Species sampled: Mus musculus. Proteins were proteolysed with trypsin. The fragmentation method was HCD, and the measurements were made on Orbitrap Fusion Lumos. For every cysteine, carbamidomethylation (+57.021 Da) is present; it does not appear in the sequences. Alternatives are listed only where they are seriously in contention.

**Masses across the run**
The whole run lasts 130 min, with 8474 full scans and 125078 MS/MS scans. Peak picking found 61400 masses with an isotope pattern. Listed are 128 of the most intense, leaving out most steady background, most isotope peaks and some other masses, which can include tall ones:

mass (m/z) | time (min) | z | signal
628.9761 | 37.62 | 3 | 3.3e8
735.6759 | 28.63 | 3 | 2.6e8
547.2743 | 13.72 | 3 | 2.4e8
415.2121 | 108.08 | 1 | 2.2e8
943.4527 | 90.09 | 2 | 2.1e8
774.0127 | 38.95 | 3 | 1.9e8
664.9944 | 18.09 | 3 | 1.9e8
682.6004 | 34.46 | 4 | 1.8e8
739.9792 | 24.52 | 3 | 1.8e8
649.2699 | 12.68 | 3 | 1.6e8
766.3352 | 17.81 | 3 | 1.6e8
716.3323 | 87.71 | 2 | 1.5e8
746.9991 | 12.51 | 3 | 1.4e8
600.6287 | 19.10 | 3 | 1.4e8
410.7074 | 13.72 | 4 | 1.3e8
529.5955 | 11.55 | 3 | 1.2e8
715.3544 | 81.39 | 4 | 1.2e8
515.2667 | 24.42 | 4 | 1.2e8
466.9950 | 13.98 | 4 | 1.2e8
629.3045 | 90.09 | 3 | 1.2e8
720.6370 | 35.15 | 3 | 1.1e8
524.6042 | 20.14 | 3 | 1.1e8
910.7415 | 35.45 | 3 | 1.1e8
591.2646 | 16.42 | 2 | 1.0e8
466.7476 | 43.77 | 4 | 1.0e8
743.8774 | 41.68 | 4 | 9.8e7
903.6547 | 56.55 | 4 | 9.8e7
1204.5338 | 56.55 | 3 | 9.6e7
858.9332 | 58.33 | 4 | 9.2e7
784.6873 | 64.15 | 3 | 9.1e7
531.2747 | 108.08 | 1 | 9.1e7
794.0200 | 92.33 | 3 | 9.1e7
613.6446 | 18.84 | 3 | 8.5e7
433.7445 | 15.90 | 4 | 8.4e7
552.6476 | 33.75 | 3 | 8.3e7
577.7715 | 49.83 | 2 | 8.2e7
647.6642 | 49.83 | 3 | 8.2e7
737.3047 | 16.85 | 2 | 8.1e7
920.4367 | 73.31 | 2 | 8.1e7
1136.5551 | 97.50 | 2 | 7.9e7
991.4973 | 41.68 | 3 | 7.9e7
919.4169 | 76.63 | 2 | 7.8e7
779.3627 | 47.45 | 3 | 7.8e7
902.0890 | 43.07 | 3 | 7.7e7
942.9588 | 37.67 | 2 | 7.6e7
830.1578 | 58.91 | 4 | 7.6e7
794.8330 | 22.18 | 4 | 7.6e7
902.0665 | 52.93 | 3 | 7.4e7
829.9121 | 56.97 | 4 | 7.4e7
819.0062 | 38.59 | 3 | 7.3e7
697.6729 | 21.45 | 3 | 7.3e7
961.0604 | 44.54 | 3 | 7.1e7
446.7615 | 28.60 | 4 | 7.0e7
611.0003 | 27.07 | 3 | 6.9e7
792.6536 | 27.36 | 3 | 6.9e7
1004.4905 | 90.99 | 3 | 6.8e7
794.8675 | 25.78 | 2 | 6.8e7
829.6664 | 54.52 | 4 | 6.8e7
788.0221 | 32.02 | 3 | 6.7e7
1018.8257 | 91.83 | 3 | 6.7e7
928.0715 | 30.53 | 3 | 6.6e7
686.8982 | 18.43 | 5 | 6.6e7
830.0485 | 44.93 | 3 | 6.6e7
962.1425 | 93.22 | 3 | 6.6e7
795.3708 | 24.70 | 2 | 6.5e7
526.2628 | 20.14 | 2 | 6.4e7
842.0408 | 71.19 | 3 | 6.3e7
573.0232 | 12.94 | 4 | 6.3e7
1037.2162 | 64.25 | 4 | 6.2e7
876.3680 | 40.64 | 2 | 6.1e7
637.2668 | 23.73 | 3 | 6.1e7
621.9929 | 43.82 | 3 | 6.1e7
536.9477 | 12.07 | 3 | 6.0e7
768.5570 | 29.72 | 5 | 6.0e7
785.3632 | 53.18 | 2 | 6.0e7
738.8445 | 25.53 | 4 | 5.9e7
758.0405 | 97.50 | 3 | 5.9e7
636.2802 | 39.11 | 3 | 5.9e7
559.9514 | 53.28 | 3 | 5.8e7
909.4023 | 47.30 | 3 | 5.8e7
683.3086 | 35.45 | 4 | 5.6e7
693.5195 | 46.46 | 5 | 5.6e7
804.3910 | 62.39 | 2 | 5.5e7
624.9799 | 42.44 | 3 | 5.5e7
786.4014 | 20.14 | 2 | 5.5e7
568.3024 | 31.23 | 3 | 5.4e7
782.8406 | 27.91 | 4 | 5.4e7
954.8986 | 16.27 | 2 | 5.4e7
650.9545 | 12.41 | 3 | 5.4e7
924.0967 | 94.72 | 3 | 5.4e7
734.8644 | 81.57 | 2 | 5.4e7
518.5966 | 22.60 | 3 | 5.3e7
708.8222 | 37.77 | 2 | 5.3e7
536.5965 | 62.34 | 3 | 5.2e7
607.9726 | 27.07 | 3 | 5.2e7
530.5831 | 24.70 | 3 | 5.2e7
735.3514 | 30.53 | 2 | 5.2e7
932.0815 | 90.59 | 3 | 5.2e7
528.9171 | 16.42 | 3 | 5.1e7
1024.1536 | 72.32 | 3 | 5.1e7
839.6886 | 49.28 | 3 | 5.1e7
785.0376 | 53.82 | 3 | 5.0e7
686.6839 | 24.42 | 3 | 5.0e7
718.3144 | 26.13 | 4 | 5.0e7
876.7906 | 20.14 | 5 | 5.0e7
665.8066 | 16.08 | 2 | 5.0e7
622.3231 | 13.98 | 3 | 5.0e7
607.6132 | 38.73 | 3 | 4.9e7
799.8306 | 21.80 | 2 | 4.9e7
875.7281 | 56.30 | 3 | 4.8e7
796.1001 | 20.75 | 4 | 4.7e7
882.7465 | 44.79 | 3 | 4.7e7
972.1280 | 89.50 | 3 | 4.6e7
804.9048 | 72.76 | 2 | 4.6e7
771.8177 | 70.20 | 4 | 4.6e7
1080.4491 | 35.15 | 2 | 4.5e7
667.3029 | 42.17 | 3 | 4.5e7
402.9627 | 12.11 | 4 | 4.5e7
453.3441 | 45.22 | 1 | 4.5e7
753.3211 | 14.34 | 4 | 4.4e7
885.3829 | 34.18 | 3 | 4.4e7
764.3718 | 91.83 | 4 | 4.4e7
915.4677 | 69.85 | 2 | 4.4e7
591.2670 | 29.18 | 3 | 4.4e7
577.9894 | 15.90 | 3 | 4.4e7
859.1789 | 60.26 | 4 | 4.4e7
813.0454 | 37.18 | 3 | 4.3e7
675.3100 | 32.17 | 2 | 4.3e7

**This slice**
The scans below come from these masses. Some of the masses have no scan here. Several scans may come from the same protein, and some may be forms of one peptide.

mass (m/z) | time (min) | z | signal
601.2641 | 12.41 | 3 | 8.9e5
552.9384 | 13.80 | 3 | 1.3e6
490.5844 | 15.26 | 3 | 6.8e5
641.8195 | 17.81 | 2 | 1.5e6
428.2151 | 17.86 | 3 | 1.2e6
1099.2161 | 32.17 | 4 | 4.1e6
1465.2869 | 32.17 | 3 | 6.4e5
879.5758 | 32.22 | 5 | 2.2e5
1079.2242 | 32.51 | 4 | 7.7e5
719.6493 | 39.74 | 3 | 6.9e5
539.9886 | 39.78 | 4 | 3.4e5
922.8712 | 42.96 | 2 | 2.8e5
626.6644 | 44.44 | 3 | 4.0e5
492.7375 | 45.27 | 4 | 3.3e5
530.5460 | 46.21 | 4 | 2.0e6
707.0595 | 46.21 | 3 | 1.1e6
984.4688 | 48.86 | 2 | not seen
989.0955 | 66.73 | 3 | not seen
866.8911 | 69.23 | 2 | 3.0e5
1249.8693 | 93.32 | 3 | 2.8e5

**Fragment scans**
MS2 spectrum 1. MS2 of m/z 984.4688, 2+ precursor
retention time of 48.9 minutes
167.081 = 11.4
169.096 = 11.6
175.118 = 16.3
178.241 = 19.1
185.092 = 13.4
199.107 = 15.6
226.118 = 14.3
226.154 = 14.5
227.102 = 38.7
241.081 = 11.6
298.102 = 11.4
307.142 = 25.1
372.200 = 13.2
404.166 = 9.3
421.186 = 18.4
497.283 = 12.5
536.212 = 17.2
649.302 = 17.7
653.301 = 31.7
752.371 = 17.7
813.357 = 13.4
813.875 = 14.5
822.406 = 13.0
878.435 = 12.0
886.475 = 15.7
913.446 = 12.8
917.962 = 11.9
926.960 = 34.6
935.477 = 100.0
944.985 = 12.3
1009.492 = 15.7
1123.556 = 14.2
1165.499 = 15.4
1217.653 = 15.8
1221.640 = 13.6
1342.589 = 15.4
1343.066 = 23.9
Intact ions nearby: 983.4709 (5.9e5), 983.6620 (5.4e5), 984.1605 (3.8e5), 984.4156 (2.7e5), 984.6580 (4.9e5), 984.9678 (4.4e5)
Peak assignments:
* 307.142 = y2
* 421.186 = y3
* 536.212 = y4
* 649.302 = y5
* 1217.653 = y10
* 372.200 = b3
* 404.166 = y3-NH3
* 653.301 = b6-H3PO4
* 752.371 = b7-H3PO4
* 1009.492 = b9-H3PO4
* 1221.640 = b11-H3PO4
* 935.477 = parent-H3PO4++
* 199.107 = int. TP
Rank 1: NRTPS[Phospho]DVKELVLDNCK 0.70 or NRT[Phospho]PSDVKELVLDNCK 0.25
Protein: Acidic leucine-rich nuclear phosphoprotein 32 family member A (Anp32a, O35381)

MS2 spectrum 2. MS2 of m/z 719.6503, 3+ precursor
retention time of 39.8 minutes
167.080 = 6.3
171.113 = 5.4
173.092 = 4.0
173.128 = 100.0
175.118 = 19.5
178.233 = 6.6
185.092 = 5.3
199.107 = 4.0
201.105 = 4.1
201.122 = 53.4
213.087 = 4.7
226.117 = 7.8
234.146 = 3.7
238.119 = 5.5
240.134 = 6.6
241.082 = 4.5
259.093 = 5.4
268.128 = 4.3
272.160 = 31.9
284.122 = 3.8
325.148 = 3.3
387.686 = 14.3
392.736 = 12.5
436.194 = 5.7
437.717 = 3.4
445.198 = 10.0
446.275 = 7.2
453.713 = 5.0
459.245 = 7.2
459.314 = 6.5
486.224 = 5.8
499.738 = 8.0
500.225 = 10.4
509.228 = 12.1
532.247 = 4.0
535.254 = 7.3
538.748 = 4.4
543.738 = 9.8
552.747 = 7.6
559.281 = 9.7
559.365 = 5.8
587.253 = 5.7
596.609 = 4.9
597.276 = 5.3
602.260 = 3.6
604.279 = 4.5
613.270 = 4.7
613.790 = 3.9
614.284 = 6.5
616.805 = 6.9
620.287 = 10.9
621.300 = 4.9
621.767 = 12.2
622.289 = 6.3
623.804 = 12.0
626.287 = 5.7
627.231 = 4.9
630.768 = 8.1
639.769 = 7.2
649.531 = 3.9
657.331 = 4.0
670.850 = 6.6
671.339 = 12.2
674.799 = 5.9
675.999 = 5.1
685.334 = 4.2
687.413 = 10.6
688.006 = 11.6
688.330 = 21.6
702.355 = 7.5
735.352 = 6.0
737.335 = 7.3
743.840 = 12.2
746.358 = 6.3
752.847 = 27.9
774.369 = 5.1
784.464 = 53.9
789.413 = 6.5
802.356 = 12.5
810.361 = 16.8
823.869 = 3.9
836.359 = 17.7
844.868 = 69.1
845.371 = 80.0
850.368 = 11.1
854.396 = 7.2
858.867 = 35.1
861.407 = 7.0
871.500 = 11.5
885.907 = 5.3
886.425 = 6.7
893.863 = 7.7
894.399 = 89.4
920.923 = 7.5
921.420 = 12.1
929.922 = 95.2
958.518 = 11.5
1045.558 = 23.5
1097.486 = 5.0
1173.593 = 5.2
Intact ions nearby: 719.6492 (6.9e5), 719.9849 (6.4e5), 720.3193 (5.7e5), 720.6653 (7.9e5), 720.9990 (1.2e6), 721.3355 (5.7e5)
Peak assignments:
* 175.118 = y1
* 459.314 = y3
* 459.245 = y7++
* 559.281 = y9++
* 623.804 = y10++
* 688.330 = y11++
* 752.847 = y12++
* 810.361 = y13++
* 893.863 = y14++
* 201.122 = b2
* 272.160 = b3
* 743.840 = y12-H2O++
* 844.868 = y14-H3PO4++
* 894.399 = y15-H3PO4++
* 929.922 = y16-H3PO4++
* 173.128 = a2
* 171.113 = int. AV
* 241.082 = int. EE-H2O
* 259.093 = int. EE
* 845.371 = y14-H3PO4++ M+1
Rank 1: SLAVS[Phospho]DEEEAEEEAEKRR 0.99
Protein: ATPase MORC2A (Morc2a, Q69ZX6)

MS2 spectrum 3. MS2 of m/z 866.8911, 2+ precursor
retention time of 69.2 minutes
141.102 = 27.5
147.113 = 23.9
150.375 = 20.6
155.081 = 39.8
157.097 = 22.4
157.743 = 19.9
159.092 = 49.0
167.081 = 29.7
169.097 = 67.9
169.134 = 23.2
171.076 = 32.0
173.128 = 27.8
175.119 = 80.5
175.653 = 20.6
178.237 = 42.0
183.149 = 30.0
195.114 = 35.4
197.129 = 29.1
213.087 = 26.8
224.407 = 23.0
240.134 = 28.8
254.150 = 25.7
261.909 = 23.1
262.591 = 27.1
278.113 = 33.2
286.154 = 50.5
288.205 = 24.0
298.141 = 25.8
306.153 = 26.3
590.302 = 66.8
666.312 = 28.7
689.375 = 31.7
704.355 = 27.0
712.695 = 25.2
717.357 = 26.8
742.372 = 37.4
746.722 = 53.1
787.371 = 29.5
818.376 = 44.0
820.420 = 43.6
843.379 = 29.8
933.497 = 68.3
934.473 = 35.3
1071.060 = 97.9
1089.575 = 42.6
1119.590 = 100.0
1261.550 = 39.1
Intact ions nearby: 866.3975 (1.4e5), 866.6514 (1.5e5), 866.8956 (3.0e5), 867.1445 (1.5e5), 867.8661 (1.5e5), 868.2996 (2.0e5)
Peak assignments:
* 175.119 = y1
* 590.302 = y5
* 689.375 = y6
* 820.420 = y7
* 933.497 = y8
* 1089.575 = y10
Rank 1: GTGSS[Phospho]SSGVLMVGPNFR 0.40 or GTGS[Phospho]SSSGVLMVGPNFR 0.20 or GTGSSS[Phospho]SGVLMVGPNFR 0.15 or GTGSSSS[Phospho]GVLMVGPNFR 0.10 or something unlisted 0.15
Protein: Casein kinase I isoform gamma-3 (Csnk1g3, Q8C4X2)

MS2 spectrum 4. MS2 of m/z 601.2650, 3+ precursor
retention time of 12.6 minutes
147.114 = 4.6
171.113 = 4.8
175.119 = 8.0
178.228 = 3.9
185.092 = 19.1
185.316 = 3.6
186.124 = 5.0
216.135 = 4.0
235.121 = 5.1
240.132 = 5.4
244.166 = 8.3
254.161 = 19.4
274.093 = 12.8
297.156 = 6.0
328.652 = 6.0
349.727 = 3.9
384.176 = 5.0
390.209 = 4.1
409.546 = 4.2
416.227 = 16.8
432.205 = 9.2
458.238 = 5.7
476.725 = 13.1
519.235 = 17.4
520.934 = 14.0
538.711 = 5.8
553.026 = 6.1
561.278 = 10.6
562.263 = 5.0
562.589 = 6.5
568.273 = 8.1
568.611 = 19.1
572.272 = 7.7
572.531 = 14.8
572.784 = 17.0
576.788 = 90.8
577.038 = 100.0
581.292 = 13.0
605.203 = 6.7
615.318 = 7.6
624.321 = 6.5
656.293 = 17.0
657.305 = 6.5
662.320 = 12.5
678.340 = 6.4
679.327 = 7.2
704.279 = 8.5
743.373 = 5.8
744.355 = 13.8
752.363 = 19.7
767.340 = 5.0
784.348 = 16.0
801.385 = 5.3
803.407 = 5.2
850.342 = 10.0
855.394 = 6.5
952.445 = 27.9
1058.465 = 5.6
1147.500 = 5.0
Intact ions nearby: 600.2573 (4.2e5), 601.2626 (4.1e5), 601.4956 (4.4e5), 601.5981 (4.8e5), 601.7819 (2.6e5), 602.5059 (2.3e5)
Peak assignments:
* 175.119 = y1
* 432.205 = y3
* 519.235 = y4
* 656.293 = y5
* 328.652 = y5++
* 784.348 = y6
* 855.394 = y7
* 952.445 = y8
* 476.725 = y8++
* 254.161 = b2
* 850.342 = b7
* 767.340 = y6-NH3
* 581.292 = y10-H2O++
* 605.203 = b5-H2O
* 624.321 = b6-H3PO4
* 704.279 = b6-H2O
* 752.363 = b7-H3PO4
* 568.611 = parent-H3PO4+++
* 297.156 = int. QPA
Rank 1: RPS[Phospho]DSVQPAQHSPCR 0.85 or RPSDS[Phospho]VQPAQHSPCR 0.10
Protein: Rhotekin (Rtkn, Q8C6B2)

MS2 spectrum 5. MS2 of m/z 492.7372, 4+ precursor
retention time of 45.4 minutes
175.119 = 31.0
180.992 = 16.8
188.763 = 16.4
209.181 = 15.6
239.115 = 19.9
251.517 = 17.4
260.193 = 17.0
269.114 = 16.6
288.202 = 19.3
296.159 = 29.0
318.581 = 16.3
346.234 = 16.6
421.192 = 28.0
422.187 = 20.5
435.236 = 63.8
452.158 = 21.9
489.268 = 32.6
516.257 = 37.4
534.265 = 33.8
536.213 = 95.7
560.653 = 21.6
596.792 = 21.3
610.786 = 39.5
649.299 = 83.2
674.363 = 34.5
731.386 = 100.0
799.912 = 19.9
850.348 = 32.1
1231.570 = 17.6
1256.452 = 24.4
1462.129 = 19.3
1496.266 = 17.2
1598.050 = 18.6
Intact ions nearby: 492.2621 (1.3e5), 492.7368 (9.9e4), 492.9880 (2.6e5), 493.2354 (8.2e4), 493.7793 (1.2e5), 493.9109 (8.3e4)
Peak assignments:
* 421.192 = y3
* 536.213 = y4
* 649.299 = y5
* 452.158 = b3
* 850.348 = b7
* 610.786 = b10++
Rank 1: NRT[Phospho]PSDVKELVLDNCK 0.55 or NRTPS[Phospho]DVKELVLDNCK 0.30
Protein: Acidic leucine-rich nuclear phosphoprotein 32 family member A (Anp32a, O35381)

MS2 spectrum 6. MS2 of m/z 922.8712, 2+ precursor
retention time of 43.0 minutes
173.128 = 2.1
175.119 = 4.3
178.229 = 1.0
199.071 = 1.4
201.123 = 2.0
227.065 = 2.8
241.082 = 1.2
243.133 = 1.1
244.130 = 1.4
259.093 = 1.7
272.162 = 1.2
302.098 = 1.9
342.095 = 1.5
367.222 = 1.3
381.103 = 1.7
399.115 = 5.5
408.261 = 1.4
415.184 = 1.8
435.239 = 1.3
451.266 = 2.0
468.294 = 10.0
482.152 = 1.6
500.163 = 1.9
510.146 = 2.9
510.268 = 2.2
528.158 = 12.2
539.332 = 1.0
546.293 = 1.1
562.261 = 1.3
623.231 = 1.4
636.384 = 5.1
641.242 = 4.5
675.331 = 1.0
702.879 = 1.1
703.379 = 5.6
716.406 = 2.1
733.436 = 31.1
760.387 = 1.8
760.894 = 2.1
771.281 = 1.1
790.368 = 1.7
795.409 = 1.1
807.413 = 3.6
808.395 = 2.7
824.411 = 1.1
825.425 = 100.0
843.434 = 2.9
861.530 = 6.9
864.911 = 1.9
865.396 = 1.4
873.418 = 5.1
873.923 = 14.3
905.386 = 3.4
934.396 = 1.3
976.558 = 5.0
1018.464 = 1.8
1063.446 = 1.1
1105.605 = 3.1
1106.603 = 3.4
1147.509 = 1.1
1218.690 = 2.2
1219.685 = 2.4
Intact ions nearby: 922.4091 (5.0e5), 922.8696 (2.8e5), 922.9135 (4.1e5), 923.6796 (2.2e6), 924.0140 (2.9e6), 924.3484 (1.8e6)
Peak assignments:
* 934.396 = y8
* 1063.446 = y9
* 201.123 = b2
* 272.162 = b3
* 173.128 = a2
Rank 1: SLAVS[Phospho]DEEEAEEEAEK 0.90
Protein: ATPase MORC2A (Morc2a, Q69ZX6)

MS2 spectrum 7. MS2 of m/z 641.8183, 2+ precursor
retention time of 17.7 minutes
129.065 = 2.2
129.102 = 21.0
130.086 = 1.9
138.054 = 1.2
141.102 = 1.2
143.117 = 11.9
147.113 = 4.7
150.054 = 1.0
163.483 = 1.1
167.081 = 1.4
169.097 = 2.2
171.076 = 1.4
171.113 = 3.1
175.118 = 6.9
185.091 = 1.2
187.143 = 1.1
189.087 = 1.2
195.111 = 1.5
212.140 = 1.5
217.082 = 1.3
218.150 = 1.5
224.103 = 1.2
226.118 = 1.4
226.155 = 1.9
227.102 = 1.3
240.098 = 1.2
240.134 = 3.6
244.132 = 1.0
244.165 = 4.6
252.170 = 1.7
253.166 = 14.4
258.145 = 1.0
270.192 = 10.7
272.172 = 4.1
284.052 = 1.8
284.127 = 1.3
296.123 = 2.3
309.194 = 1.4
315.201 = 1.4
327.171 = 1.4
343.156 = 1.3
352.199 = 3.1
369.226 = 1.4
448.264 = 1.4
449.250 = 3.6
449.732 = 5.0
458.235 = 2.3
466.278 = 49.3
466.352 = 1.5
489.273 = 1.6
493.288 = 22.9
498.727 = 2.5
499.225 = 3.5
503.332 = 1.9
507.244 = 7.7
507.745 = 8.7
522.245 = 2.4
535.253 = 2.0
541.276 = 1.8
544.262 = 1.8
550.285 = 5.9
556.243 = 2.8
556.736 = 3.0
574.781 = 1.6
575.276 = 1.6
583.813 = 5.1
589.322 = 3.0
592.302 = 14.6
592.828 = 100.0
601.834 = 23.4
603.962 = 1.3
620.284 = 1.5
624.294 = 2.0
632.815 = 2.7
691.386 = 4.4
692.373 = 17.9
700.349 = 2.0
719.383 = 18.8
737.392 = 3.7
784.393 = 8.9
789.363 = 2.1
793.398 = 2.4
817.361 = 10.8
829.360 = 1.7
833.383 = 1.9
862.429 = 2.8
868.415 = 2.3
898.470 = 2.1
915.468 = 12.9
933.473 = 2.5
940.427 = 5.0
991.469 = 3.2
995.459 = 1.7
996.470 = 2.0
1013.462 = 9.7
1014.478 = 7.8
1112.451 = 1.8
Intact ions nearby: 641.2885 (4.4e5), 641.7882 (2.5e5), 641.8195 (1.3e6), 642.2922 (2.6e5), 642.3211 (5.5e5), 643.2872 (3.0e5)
Peak assignments:
* 175.118 = y1
* 272.172 = y2
* 369.226 = y3
* 466.278 = y4
* 692.373 = y6
* 270.192 = b2
* 817.361 = b7
* 352.199 = y3-NH3
* 448.264 = y4-H2O
* 449.250 = y4-NH3
* 915.468 = y9-H3PO4
* 458.235 = y9-H3PO4++
* 253.166 = b2-NH3
* 493.288 = b5-H3PO4
* 719.383 = b7-H3PO4
* 789.363 = a7
* 592.828 = parent-H3PO4++
* 632.815 = parent-H2O++
* 195.111 = int. PP
* 227.102 = int. PE
Rank 1: LRPGS[Phospho]PEPPPR 0.99
Protein: Dendrin (Ddn, Q80TS7)

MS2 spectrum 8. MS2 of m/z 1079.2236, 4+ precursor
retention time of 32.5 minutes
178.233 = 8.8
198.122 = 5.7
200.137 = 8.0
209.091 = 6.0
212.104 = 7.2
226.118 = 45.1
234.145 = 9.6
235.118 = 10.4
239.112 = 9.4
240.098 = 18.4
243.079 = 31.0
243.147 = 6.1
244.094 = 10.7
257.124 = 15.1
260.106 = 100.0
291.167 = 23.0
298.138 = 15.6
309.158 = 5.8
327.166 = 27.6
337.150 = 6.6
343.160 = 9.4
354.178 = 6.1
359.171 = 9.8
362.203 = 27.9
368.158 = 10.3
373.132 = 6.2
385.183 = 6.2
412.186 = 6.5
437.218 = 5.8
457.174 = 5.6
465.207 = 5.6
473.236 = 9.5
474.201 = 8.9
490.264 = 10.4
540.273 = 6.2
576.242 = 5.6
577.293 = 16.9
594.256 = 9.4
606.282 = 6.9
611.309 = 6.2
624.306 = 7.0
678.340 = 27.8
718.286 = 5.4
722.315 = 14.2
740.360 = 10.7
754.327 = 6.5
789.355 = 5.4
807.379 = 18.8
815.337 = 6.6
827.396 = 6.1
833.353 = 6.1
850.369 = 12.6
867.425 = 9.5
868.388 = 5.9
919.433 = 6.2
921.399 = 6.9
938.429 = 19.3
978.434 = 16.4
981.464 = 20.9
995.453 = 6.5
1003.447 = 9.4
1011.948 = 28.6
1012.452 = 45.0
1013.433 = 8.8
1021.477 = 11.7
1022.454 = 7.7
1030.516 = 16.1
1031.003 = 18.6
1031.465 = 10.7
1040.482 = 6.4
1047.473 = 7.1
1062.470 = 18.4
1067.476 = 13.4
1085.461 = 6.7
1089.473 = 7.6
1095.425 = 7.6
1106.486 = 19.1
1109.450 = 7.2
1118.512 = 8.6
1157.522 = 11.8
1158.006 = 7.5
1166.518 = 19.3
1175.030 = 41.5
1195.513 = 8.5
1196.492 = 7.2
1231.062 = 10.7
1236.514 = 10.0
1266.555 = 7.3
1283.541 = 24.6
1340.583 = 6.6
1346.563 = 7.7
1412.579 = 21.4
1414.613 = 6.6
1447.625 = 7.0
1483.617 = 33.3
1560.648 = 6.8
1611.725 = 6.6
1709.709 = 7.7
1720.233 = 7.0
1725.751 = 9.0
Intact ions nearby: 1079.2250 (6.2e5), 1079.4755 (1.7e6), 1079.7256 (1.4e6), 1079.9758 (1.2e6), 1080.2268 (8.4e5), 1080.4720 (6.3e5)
Peak assignments:
* 234.145 = y2
* 291.167 = y3
* 362.203 = y4
* 490.264 = y5
* 577.293 = y6
* 678.340 = y7
* 807.379 = y8
* 938.429 = y9
* 1067.476 = y10
* 1196.492 = y11
* 1283.541 = y12
* 1412.579 = y13
* 1483.617 = y14
* 1611.725 = y15
* 1725.751 = y16
* 1011.948 = y19++
* 1062.470 = y20++
* 1175.030 = y22++
* 260.106 = b2
* 359.171 = b3
* 474.201 = b4
* 1195.513 = b10
* 1709.709 = b14
* 473.236 = y5-NH3
* 921.399 = y9-NH3
* 1003.447 = y19-NH3++
* 1166.518 = y22-NH3++
* 243.079 = b2-NH3
* 457.174 = b4-NH3
* 718.286 = b12-H2O++
* 198.122 = int. QP-CO
* 200.137 = int. KA
* 226.118 = int. QP
* 235.118 = int. PH
* 239.112 = int. HT
* 243.147 = int. NK
* 244.094 = int. DQ
* 257.124 = int. QQ
* 298.138 = int. PAE
* 309.158 = int. PQT-H2O
* 327.166 = int. PQT
* 343.160 = int. QVD
* 354.178 = int. QQP
* 368.158 = int. HTE
* 385.183 = int. QQQ
* 412.186 = int. PAEN
* 465.207 = int. EPHT
* 594.256 = int. PHTEE
* 1012.452 = y19++ M+1
Rank 1: MQVDQEEPHTEEQQQQPQTPAENKAESEEMETSQAGSK 0.99
Protein: Heat shock 70 kDa protein 4 (Hspa4, Q61316)

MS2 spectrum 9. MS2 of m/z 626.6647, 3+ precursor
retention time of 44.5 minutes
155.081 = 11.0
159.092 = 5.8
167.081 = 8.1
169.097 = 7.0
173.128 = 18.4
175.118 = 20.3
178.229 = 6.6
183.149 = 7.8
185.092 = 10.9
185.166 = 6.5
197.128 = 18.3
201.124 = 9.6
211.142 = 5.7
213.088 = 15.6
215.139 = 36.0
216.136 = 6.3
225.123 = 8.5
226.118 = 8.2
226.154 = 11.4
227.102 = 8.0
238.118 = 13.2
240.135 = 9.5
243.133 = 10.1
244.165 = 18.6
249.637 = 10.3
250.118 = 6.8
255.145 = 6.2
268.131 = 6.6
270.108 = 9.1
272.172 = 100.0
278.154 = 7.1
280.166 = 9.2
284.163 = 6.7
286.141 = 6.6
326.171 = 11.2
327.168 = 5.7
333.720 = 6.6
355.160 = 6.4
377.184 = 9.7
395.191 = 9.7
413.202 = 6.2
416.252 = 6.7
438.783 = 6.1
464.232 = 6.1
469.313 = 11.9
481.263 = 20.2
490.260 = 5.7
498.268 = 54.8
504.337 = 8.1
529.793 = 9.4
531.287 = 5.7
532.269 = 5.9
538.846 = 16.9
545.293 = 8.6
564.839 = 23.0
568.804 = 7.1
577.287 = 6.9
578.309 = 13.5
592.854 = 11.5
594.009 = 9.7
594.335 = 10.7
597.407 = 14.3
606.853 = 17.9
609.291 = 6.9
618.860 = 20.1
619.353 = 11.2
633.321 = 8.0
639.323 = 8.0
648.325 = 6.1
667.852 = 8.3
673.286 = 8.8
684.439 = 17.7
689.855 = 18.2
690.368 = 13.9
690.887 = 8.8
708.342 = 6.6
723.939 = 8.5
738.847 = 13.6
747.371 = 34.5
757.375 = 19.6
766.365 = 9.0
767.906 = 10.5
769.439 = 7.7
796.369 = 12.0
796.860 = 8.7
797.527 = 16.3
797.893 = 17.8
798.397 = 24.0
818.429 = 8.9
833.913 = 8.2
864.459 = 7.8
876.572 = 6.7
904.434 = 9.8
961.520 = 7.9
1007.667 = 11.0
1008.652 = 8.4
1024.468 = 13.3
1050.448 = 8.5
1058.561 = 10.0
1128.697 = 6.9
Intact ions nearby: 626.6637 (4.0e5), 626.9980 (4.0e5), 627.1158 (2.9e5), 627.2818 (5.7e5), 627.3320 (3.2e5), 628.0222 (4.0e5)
Peak assignments:
* 244.165 = y2
* 469.313 = y4
* 597.407 = y5
* 684.439 = y6
* 797.527 = y7
* 1007.667 = y9
* 504.337 = y9++
* 667.852 = y11++
* 767.906 = y13++
* 818.429 = y14++
* 243.133 = b2
* 226.154 = y2-H2O
* 333.720 = y6-H2O++
* 538.846 = y10-H3PO4++
* 618.860 = y11-H3PO4++
* 769.439 = y14-H3PO4++
* 225.123 = b2-H2O
* 326.171 = b3-H2O
* 413.202 = b4-H2O
* 215.139 = a2
* 594.009 = parent-H3PO4+++
Rank 1: ELTSICS[Phospho]PIISKPKPK 0.99
Protein: Heat shock 70 kDa protein 4 (Hspa4, Q61316)

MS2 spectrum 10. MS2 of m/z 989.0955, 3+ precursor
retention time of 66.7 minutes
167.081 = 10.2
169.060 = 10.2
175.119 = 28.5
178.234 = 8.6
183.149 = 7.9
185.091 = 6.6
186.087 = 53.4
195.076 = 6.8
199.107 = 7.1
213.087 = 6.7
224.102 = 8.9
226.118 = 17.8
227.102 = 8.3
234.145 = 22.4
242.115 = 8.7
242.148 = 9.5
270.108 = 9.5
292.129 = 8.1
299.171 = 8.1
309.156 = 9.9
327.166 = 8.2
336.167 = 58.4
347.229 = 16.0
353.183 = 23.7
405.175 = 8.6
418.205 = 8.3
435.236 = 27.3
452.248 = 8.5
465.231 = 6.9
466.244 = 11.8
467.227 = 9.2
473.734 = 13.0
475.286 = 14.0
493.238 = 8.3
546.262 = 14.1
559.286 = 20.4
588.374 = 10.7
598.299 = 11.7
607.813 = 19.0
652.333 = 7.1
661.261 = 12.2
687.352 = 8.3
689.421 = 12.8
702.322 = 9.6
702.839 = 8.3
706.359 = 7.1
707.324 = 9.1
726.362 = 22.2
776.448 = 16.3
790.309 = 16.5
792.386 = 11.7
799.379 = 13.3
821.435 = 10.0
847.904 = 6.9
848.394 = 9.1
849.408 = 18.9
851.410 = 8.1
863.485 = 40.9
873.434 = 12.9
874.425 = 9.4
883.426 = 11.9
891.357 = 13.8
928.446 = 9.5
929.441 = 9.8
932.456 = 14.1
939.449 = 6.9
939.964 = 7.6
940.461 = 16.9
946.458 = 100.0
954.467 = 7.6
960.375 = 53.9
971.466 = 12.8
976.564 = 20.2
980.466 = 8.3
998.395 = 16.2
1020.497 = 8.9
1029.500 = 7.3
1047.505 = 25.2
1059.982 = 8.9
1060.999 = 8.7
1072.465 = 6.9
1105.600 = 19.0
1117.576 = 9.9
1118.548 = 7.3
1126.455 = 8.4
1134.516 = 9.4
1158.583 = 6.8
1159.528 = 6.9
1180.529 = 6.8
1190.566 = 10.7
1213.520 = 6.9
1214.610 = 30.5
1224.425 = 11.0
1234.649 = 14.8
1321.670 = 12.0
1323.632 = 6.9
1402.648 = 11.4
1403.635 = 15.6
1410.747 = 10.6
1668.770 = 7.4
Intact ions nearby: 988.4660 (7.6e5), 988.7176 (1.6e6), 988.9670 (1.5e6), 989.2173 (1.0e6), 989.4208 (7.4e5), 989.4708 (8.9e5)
Peak assignments:
* 234.145 = y2
* 347.229 = y3
* 475.286 = y4
* 588.374 = y5
* 689.421 = y6
* 776.448 = y7
* 863.485 = y8
* 976.564 = y9
* 1105.600 = y10
* 1234.649 = y11
* 1321.670 = y12
* 954.467 = y18++
* 661.261 = b5
* 790.309 = b6
* 891.357 = b7
* 652.333 = y12-H2O++
* 960.375 = b8-H3PO4
* 1224.425 = b10-H2O
Rank 1: [Acetyl]-MEDSRETS[Phospho]PSSNNSSEELSSTLQLSK 0.95
Protein: N-terminal EF-hand calcium-binding protein 1 (Necab1, Q8BG18)

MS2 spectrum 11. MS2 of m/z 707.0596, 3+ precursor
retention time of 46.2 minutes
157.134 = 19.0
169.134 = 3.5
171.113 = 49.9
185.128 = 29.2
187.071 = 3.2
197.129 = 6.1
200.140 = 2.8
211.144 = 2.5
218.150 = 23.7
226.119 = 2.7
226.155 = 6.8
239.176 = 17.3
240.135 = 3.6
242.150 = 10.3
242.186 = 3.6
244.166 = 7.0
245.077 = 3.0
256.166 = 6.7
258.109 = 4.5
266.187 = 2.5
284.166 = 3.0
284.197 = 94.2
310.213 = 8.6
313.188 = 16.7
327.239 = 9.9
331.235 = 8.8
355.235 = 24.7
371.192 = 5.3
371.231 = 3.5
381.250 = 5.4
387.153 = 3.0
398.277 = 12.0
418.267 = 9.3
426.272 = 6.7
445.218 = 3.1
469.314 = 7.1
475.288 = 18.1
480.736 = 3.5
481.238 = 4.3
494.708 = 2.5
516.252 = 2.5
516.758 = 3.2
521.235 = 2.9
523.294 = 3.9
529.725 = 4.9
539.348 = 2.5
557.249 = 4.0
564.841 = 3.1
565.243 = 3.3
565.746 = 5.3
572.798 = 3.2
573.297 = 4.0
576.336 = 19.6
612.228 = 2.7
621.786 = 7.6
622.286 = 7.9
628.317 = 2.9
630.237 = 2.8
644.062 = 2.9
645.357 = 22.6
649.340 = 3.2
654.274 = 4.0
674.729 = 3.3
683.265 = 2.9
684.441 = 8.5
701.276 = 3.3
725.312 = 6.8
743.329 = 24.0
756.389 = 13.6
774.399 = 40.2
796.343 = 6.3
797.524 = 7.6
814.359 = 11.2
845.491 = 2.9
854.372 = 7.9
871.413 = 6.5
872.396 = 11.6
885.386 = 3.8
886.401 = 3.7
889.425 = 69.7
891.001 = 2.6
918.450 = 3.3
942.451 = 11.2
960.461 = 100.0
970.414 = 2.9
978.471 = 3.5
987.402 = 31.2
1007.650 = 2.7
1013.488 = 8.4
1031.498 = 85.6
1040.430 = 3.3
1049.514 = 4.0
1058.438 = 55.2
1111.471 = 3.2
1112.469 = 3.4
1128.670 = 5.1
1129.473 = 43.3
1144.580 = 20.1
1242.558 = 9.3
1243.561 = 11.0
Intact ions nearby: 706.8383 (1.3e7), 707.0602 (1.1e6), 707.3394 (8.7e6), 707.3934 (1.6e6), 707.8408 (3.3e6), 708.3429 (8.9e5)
Relative to scan 9, this peptide measures about 241.18 Da heavier. The peaks in common include scan 9's y2, y4, y6 and y7.
Peak assignments:
* 244.166 = y2
* 469.314 = y4
* 684.441 = y6
* 797.524 = y7
* 242.186 = b2
* 371.231 = b3
* 226.155 = y2-H2O
* 355.235 = y3-NH3
Rank 1: IKELTSICS[Phospho]PIISKPKPK 0.85 or something unlisted 0.15
Protein: Heat shock 70 kDa protein 4 (Hspa4, Q61316)

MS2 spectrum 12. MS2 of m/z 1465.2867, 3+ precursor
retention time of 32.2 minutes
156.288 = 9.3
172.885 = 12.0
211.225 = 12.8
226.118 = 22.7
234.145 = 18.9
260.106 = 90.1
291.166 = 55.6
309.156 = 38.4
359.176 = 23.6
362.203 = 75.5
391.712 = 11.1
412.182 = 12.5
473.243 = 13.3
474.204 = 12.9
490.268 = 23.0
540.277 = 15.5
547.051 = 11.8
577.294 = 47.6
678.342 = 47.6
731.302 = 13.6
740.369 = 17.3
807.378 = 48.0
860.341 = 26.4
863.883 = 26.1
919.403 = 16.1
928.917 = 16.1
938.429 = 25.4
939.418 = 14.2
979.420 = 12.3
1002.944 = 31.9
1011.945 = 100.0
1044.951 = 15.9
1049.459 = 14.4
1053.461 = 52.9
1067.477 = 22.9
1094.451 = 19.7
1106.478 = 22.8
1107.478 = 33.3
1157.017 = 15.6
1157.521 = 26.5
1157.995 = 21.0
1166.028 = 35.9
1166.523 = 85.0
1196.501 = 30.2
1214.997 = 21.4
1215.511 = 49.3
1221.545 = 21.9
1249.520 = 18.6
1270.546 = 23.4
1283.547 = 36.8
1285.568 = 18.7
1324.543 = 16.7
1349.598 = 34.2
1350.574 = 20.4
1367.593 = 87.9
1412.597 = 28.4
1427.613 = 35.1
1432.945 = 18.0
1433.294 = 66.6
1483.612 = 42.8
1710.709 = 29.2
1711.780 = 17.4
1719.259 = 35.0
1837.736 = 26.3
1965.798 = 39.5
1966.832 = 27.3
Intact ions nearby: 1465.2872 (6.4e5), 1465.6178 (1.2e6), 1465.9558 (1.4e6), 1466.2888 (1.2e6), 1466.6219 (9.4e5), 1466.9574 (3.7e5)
Compared with scan 8, this peptide measures about 79.97 Da heavier. The peaks in common include that scan's y8, y9, y10, y11, y12, y13, y14 and y19++. Moved by the same mass, divided by the ion's charge: that scan's y22++ to 1214.997.
Peak assignments:
* 234.145 = y2
* 291.166 = y3
* 362.203 = y4
* 490.268 = y5
* 577.294 = y6
* 678.342 = y7
* 807.378 = y8
* 938.429 = y9
* 1067.477 = y10
* 1196.501 = y11
* 1283.547 = y12
* 1412.597 = y13
* 1483.612 = y14
* 1011.945 = y19++
* 1214.997 = y22++
* 1719.259 = y30++
* 260.106 = b2
* 359.176 = b3
* 474.204 = b4
* 731.302 = b6
* 860.341 = b7
* 1094.451 = b9
* 1324.543 = b11
* 1837.736 = b15
* 919.403 = b15++
* 1965.798 = b16
* 1270.546 = b21++
* 473.243 = y5-NH3
* 1049.459 = y10-H2O
* 1002.944 = y19-H2O++
* 1053.461 = y20-H3PO4++
* 1157.995 = y21-NH3++
* 1166.028 = y22-H3PO4++
* 1710.709 = y30-NH3++
* 1221.545 = b21-H3PO4++
* 226.118 = int. QP
* 412.182 = int. PAEN
* 540.277 = int. PAENK
* 1166.523 = y22-H3PO4++ M+1
Rank 1: MQVDQEEPHTEEQQQQPQT[Phospho]PAENKAESEEMETSQAGSK 0.99
Protein: Heat shock 70 kDa protein 4 (Hspa4, Q61316)

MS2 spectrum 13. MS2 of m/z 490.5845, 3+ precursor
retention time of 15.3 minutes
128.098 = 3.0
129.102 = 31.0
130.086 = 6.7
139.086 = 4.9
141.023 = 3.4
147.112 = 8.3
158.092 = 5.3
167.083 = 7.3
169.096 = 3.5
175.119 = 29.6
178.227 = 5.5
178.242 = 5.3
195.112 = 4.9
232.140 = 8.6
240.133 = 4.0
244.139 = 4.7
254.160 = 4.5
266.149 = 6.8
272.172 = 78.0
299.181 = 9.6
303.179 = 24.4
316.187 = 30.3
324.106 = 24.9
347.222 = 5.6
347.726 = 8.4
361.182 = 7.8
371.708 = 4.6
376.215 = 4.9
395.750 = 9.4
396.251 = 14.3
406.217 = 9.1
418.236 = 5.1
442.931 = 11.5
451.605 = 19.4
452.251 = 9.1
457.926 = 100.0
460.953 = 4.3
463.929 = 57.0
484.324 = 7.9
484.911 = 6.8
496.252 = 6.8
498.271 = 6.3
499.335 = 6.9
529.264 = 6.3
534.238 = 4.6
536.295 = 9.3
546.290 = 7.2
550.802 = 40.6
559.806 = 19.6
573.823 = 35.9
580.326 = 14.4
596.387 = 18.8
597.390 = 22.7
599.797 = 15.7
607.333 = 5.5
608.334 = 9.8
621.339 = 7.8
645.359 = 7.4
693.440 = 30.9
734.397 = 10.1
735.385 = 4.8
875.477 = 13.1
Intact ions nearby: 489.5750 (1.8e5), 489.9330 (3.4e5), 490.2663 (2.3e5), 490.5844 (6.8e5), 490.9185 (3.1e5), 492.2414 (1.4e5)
Peak assignments:
* 175.119 = y1
* 272.172 = y2
* 498.271 = y4
* 376.215 = y6++
* 573.823 = y10++
* 324.106 = b2
* 534.238 = b4
* 158.092 = y1-NH3
* 254.160 = y2-H2O
* 734.397 = y6-NH3
* 608.334 = y11-H3PO4++
* 550.802 = b10-H3PO4++
* 457.926 = parent-H3PO4+++
* 484.911 = parent-NH3+++
Rank 1: RS[Phospho]PLGQPRPEPR 0.99
Protein: Dendrin (Ddn, Q80TS7)

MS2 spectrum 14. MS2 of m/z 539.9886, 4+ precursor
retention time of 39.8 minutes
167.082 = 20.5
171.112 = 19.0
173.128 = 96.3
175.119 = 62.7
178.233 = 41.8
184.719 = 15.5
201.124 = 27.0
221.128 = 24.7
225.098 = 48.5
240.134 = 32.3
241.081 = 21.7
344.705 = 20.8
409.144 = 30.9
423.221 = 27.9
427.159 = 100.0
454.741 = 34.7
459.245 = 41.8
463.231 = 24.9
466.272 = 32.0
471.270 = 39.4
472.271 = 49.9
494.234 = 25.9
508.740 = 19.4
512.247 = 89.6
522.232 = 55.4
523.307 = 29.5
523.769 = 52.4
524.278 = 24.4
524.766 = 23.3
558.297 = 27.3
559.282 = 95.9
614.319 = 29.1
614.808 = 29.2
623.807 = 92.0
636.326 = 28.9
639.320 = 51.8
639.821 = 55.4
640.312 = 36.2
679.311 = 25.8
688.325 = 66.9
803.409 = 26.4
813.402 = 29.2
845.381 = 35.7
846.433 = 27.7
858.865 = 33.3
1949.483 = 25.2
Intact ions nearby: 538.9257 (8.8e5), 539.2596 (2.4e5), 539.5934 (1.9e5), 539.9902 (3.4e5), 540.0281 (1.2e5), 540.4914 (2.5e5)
The same neutral mass as scan 2, at another charge and at about the same time. Shared peaks include scan 2's b2, y1, y7++, y9++, y10++ and y11++.
Peak assignments:
* 175.119 = y1
* 459.245 = y7++
* 523.769 = y8++
* 559.282 = y9++
* 623.807 = y10++
* 688.325 = y11++
* 201.124 = b2
* 614.808 = y10-H2O++
* 679.311 = y11-H2O++
* 173.128 = a2
Rank 1: SLAVS[Phospho]DEEEAEEEAEKRR 0.85 or something unlisted 0.15
Protein: ATPase MORC2A (Morc2a, Q69ZX6)

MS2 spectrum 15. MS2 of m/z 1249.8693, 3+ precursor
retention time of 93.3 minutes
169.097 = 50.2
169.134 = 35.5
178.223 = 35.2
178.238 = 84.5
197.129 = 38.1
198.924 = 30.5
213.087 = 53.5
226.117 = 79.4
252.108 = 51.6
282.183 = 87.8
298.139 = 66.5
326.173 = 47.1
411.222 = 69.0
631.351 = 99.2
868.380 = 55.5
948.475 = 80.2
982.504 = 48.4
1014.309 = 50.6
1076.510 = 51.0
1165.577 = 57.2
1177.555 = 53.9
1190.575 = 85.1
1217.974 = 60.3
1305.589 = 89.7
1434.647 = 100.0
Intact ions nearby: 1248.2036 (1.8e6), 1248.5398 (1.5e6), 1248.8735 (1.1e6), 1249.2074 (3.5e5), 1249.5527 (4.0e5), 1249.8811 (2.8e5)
Peak assignments:
* 631.351 = y5
* 948.475 = y7
* 1076.510 = y8
* 1190.575 = y9
* 1305.589 = y10
* 1434.647 = y11
* 252.108 = b2
* 282.183 = int. PAL
Rank 1: HNSFS[Phospho]PNS[Phospho]PQFNVSSPALLEEDNQWMTQINR 0.20 or HNSFSPNS[Phospho]PQFNVSS[Phospho]PALLEEDNQWMTQINR 0.10 or HNSFS[Phospho]PNSPQFNVSS[Phospho]PALLEEDNQWMTQINR 0.05 or something unlisted 0.65
Protein: N-terminal EF-hand calcium-binding protein 1 (Necab1, Q8BG18), if the peptide is right

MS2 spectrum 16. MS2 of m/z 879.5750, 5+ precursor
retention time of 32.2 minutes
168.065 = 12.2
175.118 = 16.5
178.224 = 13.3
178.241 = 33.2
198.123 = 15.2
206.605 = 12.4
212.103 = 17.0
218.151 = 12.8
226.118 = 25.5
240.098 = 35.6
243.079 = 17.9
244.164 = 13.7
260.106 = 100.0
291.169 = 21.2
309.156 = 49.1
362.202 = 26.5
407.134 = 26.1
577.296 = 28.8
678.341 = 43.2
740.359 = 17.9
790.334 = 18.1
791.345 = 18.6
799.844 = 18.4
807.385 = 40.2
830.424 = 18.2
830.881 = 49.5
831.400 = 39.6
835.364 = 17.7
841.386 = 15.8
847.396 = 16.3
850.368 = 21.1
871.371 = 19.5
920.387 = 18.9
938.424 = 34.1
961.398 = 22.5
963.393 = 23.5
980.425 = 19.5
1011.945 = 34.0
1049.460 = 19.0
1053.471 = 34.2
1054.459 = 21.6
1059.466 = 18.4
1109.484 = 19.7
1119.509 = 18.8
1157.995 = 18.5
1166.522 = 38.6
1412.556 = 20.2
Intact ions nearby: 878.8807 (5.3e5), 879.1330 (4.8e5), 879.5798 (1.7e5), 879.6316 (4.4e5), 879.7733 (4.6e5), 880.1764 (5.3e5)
Same neutral mass as scan 12, at another charge and at about the same time. Shared peaks include that scan's b2, y3, y4, y6, y7, y8, y9 and y19++.
Peak assignments:
* 291.169 = y3
* 362.202 = y4
* 577.296 = y6
* 678.341 = y7
* 807.385 = y8
* 938.424 = y9
* 1011.945 = y19++
* 260.106 = b2
* 1049.460 = y10-H2O
* 1053.471 = y20-H3PO4++
* 243.079 = b2-NH3
* 407.134 = int. PQT[Phospho]
Rank 1: MQVDQEEPHTEEQQQQPQT[Phospho]PAENKAESEEMETSQAGSK 0.55 or something unlisted 0.45
Protein: Heat shock 70 kDa protein 4 (Hspa4, Q61316), if the peptide is right

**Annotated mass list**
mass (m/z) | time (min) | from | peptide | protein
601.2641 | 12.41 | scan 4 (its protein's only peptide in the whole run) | RPS[Phospho]DSVQPAQHSPCR (site uncertain) | Rtkn (rests on one peptide)
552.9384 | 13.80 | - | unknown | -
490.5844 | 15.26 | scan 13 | RS[Phospho]PLGQPRPEPR | Ddn
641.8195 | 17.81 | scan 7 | LRPGS[Phospho]PEPPPR | Ddn
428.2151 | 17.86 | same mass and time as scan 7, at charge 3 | LRPGS[Phospho]PEPPPR | Ddn
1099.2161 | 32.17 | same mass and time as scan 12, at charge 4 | MQVDQEEPHTEEQQQQPQT[Phospho]PAENKAESEEMETSQAGSK | Hspa4
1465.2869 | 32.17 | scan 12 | MQVDQEEPHTEEQQQQPQT[Phospho]PAENKAESEEMETSQAGSK | Hspa4
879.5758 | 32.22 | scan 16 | MQVDQEEPHTEEQQQQPQT[Phospho]PAENKAESEEMETSQAGSK (uncertain) | Hspa4, if the peptide is right
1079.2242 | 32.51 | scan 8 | MQVDQEEPHTEEQQQQPQTPAENKAESEEMETSQAGSK | Hspa4
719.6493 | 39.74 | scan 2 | SLAVS[Phospho]DEEEAEEEAEKRR | Morc2a
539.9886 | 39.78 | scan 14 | SLAVS[Phospho]DEEEAEEEAEKRR | Morc2a
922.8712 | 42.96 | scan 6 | SLAVS[Phospho]DEEEAEEEAEK | Morc2a
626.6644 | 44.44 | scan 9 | ELTSICS[Phospho]PIISKPKPK | Hspa4
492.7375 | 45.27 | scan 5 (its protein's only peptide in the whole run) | NRT[Phospho]PSDVKELVLDNCK (site uncertain) | Anp32a (rests on one peptide)
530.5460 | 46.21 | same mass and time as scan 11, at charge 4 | IKELTSICS[Phospho]PIISKPKPK | Hspa4
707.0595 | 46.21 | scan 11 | IKELTSICS[Phospho]PIISKPKPK | Hspa4
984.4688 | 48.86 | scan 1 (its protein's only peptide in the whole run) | NRTPS[Phospho]DVKELVLDNCK (site uncertain) | Anp32a (rests on one peptide)
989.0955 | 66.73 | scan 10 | [Acetyl]-MEDSRETS[Phospho]PSSNNSSEELSSTLQLSK | Necab1
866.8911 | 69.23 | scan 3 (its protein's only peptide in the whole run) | GTGSS[Phospho]SSGVLMVGPNFR (site uncertain) | Csnk1g3 (rests on one peptide)
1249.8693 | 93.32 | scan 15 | HNSFS[Phospho]PNS[Phospho]PQFNVSSPALLEEDNQWMTQINR (only a guess) | Necab1, if the peptide is right

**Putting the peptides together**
- Scans 2, 6 and 14: 2 peptides of ATPase MORC2A (Morc2a, Q69ZX6). These scans cover residues 737-754 of its 1030 residues.
- Scans 7 and 13: 2 peptides of Dendrin (Ddn, Q80TS7). These scans cover residues 73-83 and 137-148 of its 710 residues.
- Scans 8, 9, 11 and 12: 3 peptides of Heat shock 70 kDa protein 4 (Hspa4, Q61316). These scans cover residues 522-559 and 773-790 of its 841 residues. Scan 16 may belong here too.